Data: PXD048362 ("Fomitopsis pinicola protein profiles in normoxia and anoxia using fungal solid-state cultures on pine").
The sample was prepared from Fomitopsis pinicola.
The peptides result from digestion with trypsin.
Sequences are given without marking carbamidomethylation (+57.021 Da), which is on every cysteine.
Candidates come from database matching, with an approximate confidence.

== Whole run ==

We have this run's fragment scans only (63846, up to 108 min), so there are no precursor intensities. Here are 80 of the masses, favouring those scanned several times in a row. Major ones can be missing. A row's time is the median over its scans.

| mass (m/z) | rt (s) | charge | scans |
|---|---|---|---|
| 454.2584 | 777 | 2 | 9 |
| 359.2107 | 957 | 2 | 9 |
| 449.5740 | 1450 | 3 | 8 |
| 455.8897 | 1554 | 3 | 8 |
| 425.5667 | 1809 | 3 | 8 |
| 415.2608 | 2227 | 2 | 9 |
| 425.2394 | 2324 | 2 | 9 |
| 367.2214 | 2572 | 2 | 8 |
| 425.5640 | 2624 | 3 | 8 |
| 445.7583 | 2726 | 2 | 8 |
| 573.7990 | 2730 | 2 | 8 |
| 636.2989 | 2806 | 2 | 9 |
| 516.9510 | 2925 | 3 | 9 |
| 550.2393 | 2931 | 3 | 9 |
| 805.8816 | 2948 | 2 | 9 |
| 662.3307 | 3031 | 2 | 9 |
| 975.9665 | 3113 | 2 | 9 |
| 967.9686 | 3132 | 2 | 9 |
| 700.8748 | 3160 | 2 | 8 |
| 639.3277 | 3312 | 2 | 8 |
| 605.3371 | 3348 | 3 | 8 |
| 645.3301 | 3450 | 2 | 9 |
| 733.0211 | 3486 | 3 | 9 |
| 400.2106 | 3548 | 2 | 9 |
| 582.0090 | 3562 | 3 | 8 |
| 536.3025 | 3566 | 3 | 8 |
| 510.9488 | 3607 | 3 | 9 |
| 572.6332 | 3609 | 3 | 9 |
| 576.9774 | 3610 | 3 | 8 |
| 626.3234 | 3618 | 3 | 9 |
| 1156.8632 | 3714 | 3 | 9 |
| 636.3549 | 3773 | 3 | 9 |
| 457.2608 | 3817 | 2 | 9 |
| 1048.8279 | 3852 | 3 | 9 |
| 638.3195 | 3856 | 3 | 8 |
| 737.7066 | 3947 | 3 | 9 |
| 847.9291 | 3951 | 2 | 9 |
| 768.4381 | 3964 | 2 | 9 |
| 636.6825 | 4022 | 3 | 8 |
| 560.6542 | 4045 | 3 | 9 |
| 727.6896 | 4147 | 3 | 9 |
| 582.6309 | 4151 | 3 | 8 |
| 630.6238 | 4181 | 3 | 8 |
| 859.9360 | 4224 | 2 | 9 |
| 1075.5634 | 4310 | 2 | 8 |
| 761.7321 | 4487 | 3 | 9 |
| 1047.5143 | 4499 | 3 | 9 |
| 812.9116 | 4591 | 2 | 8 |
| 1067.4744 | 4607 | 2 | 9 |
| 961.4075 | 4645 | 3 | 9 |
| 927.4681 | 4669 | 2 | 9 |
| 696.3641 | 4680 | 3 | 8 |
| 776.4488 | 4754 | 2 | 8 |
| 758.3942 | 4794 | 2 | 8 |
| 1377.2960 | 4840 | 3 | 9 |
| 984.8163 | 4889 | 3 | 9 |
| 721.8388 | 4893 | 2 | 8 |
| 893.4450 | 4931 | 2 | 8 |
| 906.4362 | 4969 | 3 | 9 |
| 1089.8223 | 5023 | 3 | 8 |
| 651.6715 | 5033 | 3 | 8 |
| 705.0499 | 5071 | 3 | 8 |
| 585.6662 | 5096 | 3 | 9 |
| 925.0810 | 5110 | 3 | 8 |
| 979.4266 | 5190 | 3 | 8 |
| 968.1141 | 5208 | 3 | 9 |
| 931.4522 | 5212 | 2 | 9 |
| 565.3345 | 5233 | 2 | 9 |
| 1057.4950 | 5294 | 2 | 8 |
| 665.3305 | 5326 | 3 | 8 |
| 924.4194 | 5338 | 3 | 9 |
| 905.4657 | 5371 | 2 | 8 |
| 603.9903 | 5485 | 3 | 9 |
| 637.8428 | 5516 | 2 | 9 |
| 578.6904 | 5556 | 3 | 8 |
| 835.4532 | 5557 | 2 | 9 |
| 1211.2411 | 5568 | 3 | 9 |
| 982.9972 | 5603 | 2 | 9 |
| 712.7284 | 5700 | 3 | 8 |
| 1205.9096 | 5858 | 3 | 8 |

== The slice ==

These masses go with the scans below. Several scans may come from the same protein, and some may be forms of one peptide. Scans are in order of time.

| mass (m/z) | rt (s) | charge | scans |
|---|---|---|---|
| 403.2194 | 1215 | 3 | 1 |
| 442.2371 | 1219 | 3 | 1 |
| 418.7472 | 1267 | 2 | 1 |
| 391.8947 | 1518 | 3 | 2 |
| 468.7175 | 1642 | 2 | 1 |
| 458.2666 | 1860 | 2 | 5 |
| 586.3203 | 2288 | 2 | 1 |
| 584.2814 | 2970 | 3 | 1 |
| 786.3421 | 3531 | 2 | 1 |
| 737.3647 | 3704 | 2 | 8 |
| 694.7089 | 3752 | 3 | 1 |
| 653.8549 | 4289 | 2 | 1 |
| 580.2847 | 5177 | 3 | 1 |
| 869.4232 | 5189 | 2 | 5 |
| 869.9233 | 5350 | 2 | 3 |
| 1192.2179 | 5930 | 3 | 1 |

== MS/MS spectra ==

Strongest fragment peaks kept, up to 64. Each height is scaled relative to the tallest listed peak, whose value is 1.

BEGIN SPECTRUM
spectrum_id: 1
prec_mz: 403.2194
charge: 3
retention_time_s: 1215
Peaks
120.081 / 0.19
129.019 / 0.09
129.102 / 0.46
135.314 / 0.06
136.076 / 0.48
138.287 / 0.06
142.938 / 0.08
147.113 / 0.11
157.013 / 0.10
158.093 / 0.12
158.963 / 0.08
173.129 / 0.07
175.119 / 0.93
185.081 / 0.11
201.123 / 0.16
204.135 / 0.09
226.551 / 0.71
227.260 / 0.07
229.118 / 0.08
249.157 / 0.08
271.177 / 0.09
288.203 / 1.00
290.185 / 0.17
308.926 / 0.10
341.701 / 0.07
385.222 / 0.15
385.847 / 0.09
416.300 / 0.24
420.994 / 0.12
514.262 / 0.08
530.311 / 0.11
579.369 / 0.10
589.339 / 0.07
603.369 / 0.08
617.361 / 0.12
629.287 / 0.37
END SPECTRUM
Call: RLDEDYKLR
Probability: 99%
Also possible: none found
Fragment matches: 136.08 -> Imm-Y | 158.09 -> y1-17 | 175.12 -> y1 | 201.12 -> internal-LD-28 | 229.12 -> internal-LD | 271.18 -> y2-17 | 288.20 -> y2 | 290.19 -> y4^2+ | 385.22 -> b3 | 416.30 -> y3 | 514.26 -> b4 | 579.37 -> y4 | 629.29 -> b5

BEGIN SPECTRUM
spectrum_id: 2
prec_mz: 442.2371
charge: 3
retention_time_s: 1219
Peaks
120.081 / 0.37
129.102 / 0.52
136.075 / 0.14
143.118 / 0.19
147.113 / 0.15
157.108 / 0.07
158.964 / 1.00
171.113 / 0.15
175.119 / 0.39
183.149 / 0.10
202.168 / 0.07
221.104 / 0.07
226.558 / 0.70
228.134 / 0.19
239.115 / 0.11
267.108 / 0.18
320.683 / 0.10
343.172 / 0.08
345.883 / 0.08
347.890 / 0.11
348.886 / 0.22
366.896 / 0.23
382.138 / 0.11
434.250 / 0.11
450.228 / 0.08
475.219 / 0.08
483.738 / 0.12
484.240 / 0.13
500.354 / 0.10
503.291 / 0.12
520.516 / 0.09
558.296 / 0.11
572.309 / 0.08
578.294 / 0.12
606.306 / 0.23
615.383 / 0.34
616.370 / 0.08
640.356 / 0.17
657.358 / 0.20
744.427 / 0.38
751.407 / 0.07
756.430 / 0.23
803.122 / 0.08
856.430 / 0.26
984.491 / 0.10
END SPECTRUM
Call: LGGLQSEHQSLR
Probability: 99%
Also possible: none found
Fragment matches: 143.12 -> a2 | 157.11 -> y1-18 | 171.11 -> b2 | 175.12 -> y1 | 228.13 -> b3 | 320.68 -> y5^2+ | 483.74 -> y8-18^2+ | 484.24 -> y8-17^2+ | 503.29 -> y4 | 606.31 -> y11^2+ | 640.36 -> y5 | 856.43 -> y7 | 984.49 -> y8
Looks chimeric with: HEDVLLR [z=2] - 267.11 -> b2 | 382.14 -> b3 | 500.35 -> y4 | 615.38 -> y5 | 744.43 -> y6

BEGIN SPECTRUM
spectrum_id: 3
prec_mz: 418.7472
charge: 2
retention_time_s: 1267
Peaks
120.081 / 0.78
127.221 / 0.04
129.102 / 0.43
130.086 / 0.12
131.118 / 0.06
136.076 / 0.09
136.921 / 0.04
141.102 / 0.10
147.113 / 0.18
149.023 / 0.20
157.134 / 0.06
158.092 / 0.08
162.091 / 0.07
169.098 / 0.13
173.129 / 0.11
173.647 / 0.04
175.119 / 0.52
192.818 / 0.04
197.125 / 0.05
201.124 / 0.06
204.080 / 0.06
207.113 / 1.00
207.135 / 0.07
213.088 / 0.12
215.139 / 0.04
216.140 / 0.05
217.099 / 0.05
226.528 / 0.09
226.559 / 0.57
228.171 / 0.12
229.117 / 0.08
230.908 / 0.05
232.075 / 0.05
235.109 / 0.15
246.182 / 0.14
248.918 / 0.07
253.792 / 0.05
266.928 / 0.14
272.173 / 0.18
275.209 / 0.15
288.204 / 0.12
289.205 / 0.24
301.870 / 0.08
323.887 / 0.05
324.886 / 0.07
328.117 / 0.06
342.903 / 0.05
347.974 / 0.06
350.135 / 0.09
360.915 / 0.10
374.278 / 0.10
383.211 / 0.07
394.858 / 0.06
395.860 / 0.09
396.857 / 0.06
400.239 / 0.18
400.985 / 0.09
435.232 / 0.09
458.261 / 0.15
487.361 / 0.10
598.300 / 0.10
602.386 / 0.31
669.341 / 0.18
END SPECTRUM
Call: SFDIVKK
Probability: 95%
Also possible: none found
Fragment matches: 120.08 -> Imm-F | 129.10 -> y1-18 | 130.09 -> y1-17 | 147.11 -> y1 | 207.11 -> a2 | 217.10 -> b2-18 | 235.11 -> b2 | 275.21 -> y2 | 350.14 -> b3 | 374.28 -> y3 | 487.36 -> y4 | 602.39 -> y5

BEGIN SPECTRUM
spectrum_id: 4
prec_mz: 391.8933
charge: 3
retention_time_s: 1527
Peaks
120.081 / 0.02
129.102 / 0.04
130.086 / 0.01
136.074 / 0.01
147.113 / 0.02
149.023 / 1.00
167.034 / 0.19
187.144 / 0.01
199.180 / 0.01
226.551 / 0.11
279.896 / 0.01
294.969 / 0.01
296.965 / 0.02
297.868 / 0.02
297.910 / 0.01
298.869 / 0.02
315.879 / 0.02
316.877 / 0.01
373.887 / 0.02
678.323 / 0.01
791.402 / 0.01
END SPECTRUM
Call: ILGVIKECGGK
Probability: 85%
Also possible: none found
Fragment matches: 129.10 -> y1-18 | 130.09 -> y1-17 | 147.11 -> y1 | 199.18 -> a2 | 678.32 -> y6 | 791.40 -> y7

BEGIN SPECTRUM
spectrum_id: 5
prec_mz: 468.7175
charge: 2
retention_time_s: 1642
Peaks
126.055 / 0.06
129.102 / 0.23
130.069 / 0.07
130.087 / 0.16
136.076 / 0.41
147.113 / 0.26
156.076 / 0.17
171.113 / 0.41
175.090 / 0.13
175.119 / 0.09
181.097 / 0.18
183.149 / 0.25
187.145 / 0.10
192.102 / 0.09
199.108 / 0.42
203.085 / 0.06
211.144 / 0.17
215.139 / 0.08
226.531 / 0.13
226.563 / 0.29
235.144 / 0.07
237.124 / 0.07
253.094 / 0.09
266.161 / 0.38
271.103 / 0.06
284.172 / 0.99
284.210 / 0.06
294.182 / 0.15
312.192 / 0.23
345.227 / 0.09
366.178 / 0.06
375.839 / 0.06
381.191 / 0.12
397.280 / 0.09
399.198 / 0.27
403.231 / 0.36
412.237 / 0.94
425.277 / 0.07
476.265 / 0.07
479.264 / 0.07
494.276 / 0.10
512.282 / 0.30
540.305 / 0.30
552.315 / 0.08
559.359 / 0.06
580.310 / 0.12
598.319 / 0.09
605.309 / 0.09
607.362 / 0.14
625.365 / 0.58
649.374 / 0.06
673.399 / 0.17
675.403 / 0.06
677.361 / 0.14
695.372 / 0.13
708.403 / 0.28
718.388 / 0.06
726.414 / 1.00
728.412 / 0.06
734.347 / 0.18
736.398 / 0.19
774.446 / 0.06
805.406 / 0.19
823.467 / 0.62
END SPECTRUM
Call: MAEEMGIR
Probability: 90%
Also possible: none found
Fragment matches: 175.09 -> a2 | 175.12 -> y1 | 203.09 -> b2 | 345.23 -> y3 | 476.27 -> y4 | 605.31 -> y5 | 734.35 -> y6
Looks chimeric with: IPTLIDHK [z=2] - 147.11 -> y1 | 211.14 -> b2 | 284.17 -> y2 | 312.19 -> b3 | 399.20 -> y3 | 425.28 -> b4 | 512.28 -> y4 | 625.37 -> y5 | 726.41 -> y6 | 823.47 -> y7

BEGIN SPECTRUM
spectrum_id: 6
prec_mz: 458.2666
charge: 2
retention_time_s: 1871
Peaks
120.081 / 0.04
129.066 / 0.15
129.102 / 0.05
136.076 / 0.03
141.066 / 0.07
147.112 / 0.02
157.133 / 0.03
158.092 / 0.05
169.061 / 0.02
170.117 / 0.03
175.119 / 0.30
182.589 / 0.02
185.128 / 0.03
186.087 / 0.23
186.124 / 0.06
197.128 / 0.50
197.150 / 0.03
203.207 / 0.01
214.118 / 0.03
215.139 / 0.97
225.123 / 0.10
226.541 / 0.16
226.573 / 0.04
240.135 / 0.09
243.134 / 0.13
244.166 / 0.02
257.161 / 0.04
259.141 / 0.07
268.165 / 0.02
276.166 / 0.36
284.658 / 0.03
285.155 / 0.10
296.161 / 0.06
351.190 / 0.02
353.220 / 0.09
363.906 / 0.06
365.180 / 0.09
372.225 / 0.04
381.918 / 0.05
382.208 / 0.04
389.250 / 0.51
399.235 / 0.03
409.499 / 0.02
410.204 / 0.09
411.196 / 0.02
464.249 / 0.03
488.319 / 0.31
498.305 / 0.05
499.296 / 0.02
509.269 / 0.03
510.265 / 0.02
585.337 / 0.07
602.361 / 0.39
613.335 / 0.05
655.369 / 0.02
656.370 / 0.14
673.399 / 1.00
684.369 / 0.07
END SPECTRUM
Call: EIANVITR
Probability: 99%
Also possible: none found
Fragment matches: 157.13 -> internal-IA-28 | 158.09 -> y1-17 | 175.12 -> y1 | 185.13 -> internal-IA | 186.09 -> internal-AN | 186.12 -> internal-NV-28 | 214.12 -> internal-NV | 215.14 -> a2 | 225.12 -> b2-18 | 243.13 -> b2 | 259.14 -> y2-17 | 276.17 -> y2 | 285.16 -> internal-ANV | 296.16 -> b3-18 | 372.23 -> y3-17 | 389.25 -> y3 | 410.20 -> b4-18 | 488.32 -> y4 | 509.27 -> b5-18 | 585.34 -> y5-17 | 602.36 -> y5 | 656.37 -> y6-17 | 673.40 -> y6

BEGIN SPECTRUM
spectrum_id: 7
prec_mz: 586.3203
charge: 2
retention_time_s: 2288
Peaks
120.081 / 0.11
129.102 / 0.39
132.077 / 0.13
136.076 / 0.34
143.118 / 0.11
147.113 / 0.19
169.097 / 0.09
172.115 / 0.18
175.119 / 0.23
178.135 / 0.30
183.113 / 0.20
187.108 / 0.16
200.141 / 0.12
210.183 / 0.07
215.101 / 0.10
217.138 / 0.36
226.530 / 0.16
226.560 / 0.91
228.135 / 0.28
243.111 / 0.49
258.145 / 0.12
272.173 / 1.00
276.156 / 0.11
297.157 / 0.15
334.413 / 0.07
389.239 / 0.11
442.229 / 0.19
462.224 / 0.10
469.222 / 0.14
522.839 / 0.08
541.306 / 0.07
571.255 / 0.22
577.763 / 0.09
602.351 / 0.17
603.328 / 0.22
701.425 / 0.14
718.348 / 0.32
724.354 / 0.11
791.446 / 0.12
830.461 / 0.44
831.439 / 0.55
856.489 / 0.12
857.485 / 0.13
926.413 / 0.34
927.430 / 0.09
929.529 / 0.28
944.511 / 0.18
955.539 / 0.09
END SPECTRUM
Call: GGQVEVNVLEK
Probability: 99%
Also possible: none found
Fragment matches: 129.10 -> y1-18 | 147.11 -> y1 | 243.11 -> b3 | 258.15 -> y2-18 | 276.16 -> y2 | 389.24 -> y3 | 602.35 -> y5 | 701.43 -> y6 | 830.46 -> y7 | 929.53 -> y8

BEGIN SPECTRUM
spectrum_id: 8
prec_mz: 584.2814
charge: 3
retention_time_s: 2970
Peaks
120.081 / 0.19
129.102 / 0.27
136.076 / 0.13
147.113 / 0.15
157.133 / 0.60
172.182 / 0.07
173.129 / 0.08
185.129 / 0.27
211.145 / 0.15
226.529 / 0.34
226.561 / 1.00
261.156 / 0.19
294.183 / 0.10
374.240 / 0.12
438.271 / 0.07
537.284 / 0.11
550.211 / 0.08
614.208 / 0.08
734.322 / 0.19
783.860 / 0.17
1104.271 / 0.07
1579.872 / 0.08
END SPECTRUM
Call: AIVDQEEEKGDWGFK
Probability: 90%
Also possible: none found
Fragment matches: 120.08 -> Imm-F | 129.10 -> y1-18 | 147.11 -> y1 | 157.13 -> a2 | 185.13 -> b2 | 294.18 -> y2 | 537.28 -> y4 | 734.32 -> y12^2+ | 783.86 -> y13^2+

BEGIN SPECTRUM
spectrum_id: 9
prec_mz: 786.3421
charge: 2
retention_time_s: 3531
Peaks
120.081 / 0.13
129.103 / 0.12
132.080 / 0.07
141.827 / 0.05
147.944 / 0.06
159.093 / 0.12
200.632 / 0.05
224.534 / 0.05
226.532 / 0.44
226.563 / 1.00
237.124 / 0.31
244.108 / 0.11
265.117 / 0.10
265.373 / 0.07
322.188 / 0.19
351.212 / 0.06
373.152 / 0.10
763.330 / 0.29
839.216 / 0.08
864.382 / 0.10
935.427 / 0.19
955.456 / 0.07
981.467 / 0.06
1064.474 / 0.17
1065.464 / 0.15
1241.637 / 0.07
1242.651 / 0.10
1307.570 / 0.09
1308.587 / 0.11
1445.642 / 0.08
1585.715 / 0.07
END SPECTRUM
Call: TYGWEATPDNDFR
Probability: 99%
Also possible: none found
Fragment matches: 120.08 -> Imm-F | 159.09 -> Imm-W | 237.12 -> a2 | 265.12 -> b2 | 322.19 -> y2 | 373.15 -> internal-GWE | 763.33 -> y6 | 864.38 -> y7 | 935.43 -> y8 | 1064.47 -> y9 | 1307.57 -> y11

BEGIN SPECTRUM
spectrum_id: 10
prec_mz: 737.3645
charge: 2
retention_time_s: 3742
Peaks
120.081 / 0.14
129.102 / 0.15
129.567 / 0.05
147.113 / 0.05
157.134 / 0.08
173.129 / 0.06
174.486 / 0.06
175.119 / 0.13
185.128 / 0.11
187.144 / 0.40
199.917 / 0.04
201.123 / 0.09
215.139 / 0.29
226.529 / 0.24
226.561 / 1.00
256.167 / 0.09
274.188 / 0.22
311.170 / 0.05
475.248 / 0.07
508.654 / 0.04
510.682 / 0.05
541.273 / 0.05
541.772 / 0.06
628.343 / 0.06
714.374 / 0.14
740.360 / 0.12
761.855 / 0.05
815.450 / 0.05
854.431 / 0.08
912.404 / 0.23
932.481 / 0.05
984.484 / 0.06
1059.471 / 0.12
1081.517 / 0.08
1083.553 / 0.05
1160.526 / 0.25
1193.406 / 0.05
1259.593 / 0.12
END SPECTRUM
Call: TIVTFGDSYTDVR
Probability: 99%
Also possible: none found
Fragment matches: 120.08 -> Imm-F | 173.13 -> internal-VT-28 | 175.12 -> y1 | 187.14 -> a2 | 201.12 -> internal-VT | 215.14 -> b2 | 274.19 -> y2 | 740.36 -> y6 | 912.40 -> y8 | 1059.47 -> y9 | 1160.53 -> y10 | 1259.59 -> y11

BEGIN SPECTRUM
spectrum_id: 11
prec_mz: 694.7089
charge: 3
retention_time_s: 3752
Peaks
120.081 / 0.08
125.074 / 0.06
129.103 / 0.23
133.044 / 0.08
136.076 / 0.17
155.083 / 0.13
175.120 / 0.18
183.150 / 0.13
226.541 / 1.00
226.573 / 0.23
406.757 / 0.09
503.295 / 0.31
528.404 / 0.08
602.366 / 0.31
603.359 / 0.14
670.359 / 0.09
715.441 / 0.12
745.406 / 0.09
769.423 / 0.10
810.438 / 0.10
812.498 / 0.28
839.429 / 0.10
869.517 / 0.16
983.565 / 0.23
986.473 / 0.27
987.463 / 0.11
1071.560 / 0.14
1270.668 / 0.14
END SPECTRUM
Call: EGDRIVVCGLNGPIVTQVR
Probability: 99%
Also possible: none found
Fragment matches: 133.04 -> Imm-C(cam) | 155.08 -> internal-GP | 175.12 -> y1 | 406.76 -> y7^2+ | 503.30 -> y4 | 602.37 -> y5 | 670.36 -> b6 | 715.44 -> y6 | 769.42 -> b7 | 812.50 -> y7 | 869.52 -> y8 | 983.57 -> y9 | 986.47 -> b9

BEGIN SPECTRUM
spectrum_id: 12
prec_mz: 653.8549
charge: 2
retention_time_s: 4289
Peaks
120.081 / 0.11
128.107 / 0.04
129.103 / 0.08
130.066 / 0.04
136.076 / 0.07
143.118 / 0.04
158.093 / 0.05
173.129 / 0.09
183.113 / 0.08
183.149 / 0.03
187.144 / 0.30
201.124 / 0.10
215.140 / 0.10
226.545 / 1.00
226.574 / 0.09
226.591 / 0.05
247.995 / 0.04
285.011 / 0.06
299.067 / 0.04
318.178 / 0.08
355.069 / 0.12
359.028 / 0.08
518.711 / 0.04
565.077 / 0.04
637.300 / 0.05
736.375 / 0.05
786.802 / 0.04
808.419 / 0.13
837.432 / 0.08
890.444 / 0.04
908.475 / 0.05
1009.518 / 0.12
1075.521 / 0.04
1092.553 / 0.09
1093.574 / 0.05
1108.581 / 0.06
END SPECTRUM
Call: TINGILDYVGGGK
Probability: 90%
Also possible: none found
Fragment matches: 129.10 -> y1-18 | 136.08 -> Imm-Y | 187.14 -> a2 | 215.14 -> b2 | 318.18 -> y4 | 808.42 -> y8 | 890.44 -> b8 | 1075.52 -> y11-17 | 1092.55 -> y11

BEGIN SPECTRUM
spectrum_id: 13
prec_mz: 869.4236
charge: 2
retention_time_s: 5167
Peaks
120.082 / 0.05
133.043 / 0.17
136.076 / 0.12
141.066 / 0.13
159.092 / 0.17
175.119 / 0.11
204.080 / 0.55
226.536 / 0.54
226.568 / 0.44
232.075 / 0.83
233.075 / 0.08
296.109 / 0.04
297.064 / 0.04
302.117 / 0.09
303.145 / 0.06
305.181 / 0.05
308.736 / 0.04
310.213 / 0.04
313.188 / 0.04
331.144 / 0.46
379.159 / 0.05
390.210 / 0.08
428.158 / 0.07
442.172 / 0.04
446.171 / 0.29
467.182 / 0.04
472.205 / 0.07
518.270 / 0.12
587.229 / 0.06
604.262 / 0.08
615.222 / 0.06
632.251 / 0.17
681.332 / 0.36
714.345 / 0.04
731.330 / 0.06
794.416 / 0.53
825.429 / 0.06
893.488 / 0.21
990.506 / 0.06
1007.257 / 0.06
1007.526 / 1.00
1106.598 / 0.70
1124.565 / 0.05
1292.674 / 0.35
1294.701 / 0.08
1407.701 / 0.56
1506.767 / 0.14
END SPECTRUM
Call: CAVDWVNVLYQSGAR
Probability: 99%
Also possible: none found
Fragment matches: 133.04 -> a1 | 136.08 -> Imm-Y | 159.09 -> Imm-W | 175.12 -> y1 | 204.08 -> a2 | 232.08 -> b2 | 302.12 -> internal-DW | 313.19 -> internal-VNV | 331.14 -> b3 | 379.16 -> internal-YQS | 390.21 -> y4 | 428.16 -> b4-18 | 446.17 -> b4 | 518.27 -> y5 | 632.25 -> b5 | 681.33 -> y6 | 794.42 -> y7 | 893.49 -> y8 | 990.51 -> y9-17 | 1007.53 -> y9 | 1106.60 -> y10 | 1292.67 -> y11 | 1407.70 -> y12 | 1506.77 -> y13

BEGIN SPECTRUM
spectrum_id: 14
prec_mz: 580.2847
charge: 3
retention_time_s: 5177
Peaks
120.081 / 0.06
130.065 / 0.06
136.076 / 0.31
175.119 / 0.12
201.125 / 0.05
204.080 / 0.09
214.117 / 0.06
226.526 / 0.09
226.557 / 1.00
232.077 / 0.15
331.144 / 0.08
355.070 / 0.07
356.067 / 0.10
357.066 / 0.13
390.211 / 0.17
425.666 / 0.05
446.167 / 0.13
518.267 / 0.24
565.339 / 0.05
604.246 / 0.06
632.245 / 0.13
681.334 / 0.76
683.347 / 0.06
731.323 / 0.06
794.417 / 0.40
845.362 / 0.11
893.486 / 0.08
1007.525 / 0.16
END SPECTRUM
Call: CAVDWVNVLYQSGAR with an M+1 precursor
Probability: 99%
Also possible: none found
Fragment matches: 136.08 -> Imm-Y | 175.12 -> y1 | 204.08 -> a2 | 214.12 -> internal-VN | 232.08 -> b2 | 331.14 -> b3 | 390.21 -> y4 | 446.17 -> b4 | 518.27 -> y5 | 632.25 -> b5 | 681.33 -> y6 | 731.32 -> b6 | 794.42 -> y7 | 845.36 -> b7 | 893.49 -> y8 | 1007.53 -> y9

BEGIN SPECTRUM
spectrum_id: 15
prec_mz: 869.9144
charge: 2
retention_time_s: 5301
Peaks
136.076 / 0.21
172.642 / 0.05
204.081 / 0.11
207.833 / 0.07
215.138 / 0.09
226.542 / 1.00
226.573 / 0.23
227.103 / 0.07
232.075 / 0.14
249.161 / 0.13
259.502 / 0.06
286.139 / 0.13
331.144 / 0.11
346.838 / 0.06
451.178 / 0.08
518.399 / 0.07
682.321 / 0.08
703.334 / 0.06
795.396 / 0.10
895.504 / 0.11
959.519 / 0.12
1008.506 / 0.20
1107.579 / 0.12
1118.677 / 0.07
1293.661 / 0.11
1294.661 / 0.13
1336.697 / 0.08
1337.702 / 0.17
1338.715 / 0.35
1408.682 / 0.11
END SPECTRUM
Relative to scan 13, this peptide measures about 0.98 Da heavier. Recurring here: scan 13's b2 and b3. Shifted by that mass: scan 13's y6 to 682.32, y7 to 795.40, y9 to 1008.51, y10 to 1107.58, y11 to 1293.66.
Call: CAVDWVNVLYQ(deam)SGAR
Probability: 90%
Also possible: none found
Fragment matches: 136.08 -> Imm-Y | 204.08 -> a2 | 232.08 -> b2 | 286.14 -> internal-AVD | 331.14 -> b3 | 682.32 -> y6 | 795.40 -> y7 | 1008.51 -> y9 | 1107.58 -> y10 | 1293.66 -> y11 | 1294.66 -> y11 isotope | 1408.68 -> y12

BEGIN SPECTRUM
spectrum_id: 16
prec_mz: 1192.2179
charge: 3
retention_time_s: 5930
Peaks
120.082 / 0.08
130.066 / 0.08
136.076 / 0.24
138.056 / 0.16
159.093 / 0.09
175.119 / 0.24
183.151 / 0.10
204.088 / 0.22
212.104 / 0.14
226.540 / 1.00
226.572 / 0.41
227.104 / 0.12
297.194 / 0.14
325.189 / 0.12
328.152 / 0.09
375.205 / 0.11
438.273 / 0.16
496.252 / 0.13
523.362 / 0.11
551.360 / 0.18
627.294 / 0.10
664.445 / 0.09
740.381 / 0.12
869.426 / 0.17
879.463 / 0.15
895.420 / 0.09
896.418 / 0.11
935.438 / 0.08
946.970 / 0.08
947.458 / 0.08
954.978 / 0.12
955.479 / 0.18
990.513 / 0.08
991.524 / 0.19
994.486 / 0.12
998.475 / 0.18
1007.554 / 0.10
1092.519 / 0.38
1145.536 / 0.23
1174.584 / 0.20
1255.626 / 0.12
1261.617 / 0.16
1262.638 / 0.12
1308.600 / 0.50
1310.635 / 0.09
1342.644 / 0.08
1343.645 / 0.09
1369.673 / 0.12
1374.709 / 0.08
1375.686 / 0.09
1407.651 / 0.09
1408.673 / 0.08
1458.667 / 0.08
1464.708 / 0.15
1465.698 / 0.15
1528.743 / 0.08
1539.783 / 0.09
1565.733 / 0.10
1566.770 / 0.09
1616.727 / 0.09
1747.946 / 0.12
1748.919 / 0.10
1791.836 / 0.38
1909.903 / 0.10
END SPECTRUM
Call: NFLFQNMLTLQDTVMYSADSYPNGYWTAQR
Probability: 60%
Also possible: none found
Fragment matches: 120.08 -> Imm-F | 136.08 -> Imm-Y | 159.09 -> Imm-W | 175.12 -> y1 | 375.21 -> b3 | 895.42 -> b7 | 1092.52 -> y9 | 1342.64 -> y11 | 1343.65 -> y11 isotope | 1465.70 -> b12 | 1566.77 -> b13

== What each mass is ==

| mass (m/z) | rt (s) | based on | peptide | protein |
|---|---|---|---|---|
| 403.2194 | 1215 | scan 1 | RLDEDYKLR | Sec1-like protein (A0A165TC91) |
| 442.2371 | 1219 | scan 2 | LGGLQSEHQSLR | Sec1-like protein (A0A165TC91) |
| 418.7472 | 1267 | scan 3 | SFDIVKK | Eukaryotic translation initiation factor 5B (S8DXM8) |
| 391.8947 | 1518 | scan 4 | ILGVIKECGGK | COP9 signalosome complex subunit 2 (S8FZ54) |
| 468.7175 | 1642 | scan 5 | MAEEMGIR | Eukaryotic translation initiation factor 5B (S8DXM8) |
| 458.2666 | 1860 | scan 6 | EIANVITR | Carbohydrate esterase family 16 protein (S8DSM8) |
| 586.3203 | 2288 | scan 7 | GGQVEVNVLEK | COP9 signalosome complex subunit 2 (S8FZ54) |
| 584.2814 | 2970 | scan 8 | AIVDQEEEKGDWGFK | COP9 signalosome complex subunit 2 (S8FZ54) |
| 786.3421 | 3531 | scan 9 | TYGWEATPDNDFR | Eukaryotic translation initiation factor 5B (S8DXM8) |
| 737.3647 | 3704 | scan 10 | TIVTFGDSYTDVR | Carbohydrate esterase family 16 protein (S8DSM8) |
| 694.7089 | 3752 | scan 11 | EGDRIVVCGLNGPIVTQVR | Eukaryotic translation initiation factor 5B (S8DXM8) |
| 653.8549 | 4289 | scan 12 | TINGILDYVGGGK | COP9 signalosome complex subunit 2 (S8FZ54) |
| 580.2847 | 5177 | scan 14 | CAVDWVNVLYQSGAR with an M+1 precursor | Carbohydrate esterase family 16 protein (S8DSM8) |
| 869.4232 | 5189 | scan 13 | CAVDWVNVLYQSGAR | Carbohydrate esterase family 16 protein (S8DSM8) |
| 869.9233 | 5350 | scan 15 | CAVDWVNVLYQ(deam)SGAR | Carbohydrate esterase family 16 protein (S8DSM8) |
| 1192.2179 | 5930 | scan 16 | NFLFQNMLTLQDTVMYSADSYPNGYWTAQR (uncertain) | Carbohydrate esterase family 16 protein (S8DSM8), if the peptide is right |

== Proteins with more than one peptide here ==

- Scans 1 and 2: 2 peptides of Sec1-like protein (DAEQUDRAFT_703524, A0A165TC91, Daedalea quercina). These scans cover residues 344-352 and 368-379 of its 691 residues.
- Scans 3, 5, 9 and 11: 4 peptides of Eukaryotic translation initiation factor 5B (FOMPIDRAFT_1038351, S8DXM8, Fomitopsis schrenkii). These scans cover residues 760-772, 883-901, 1047-1054 and 1151-1157 of its 1754 residues.
- Scans 4, 7, 8 and 12: 4 peptides of COP9 signalosome complex subunit 2 (FOMPIDRAFT_1028754, S8FZ54, Fomitopsis schrenkii). These scans cover residues 59-73, 115-138 and 241-251 of its 481 residues.
- Scans 6, 10, 13, 14 and 15: 3 peptides of Carbohydrate esterase family 16 protein (FOMPIDRAFT_58292, S8DSM8, Fomitopsis schrenkii). These scans cover residues 32-44, 146-160 and 305-312 of its 322 residues. Scan 16 may belong here too.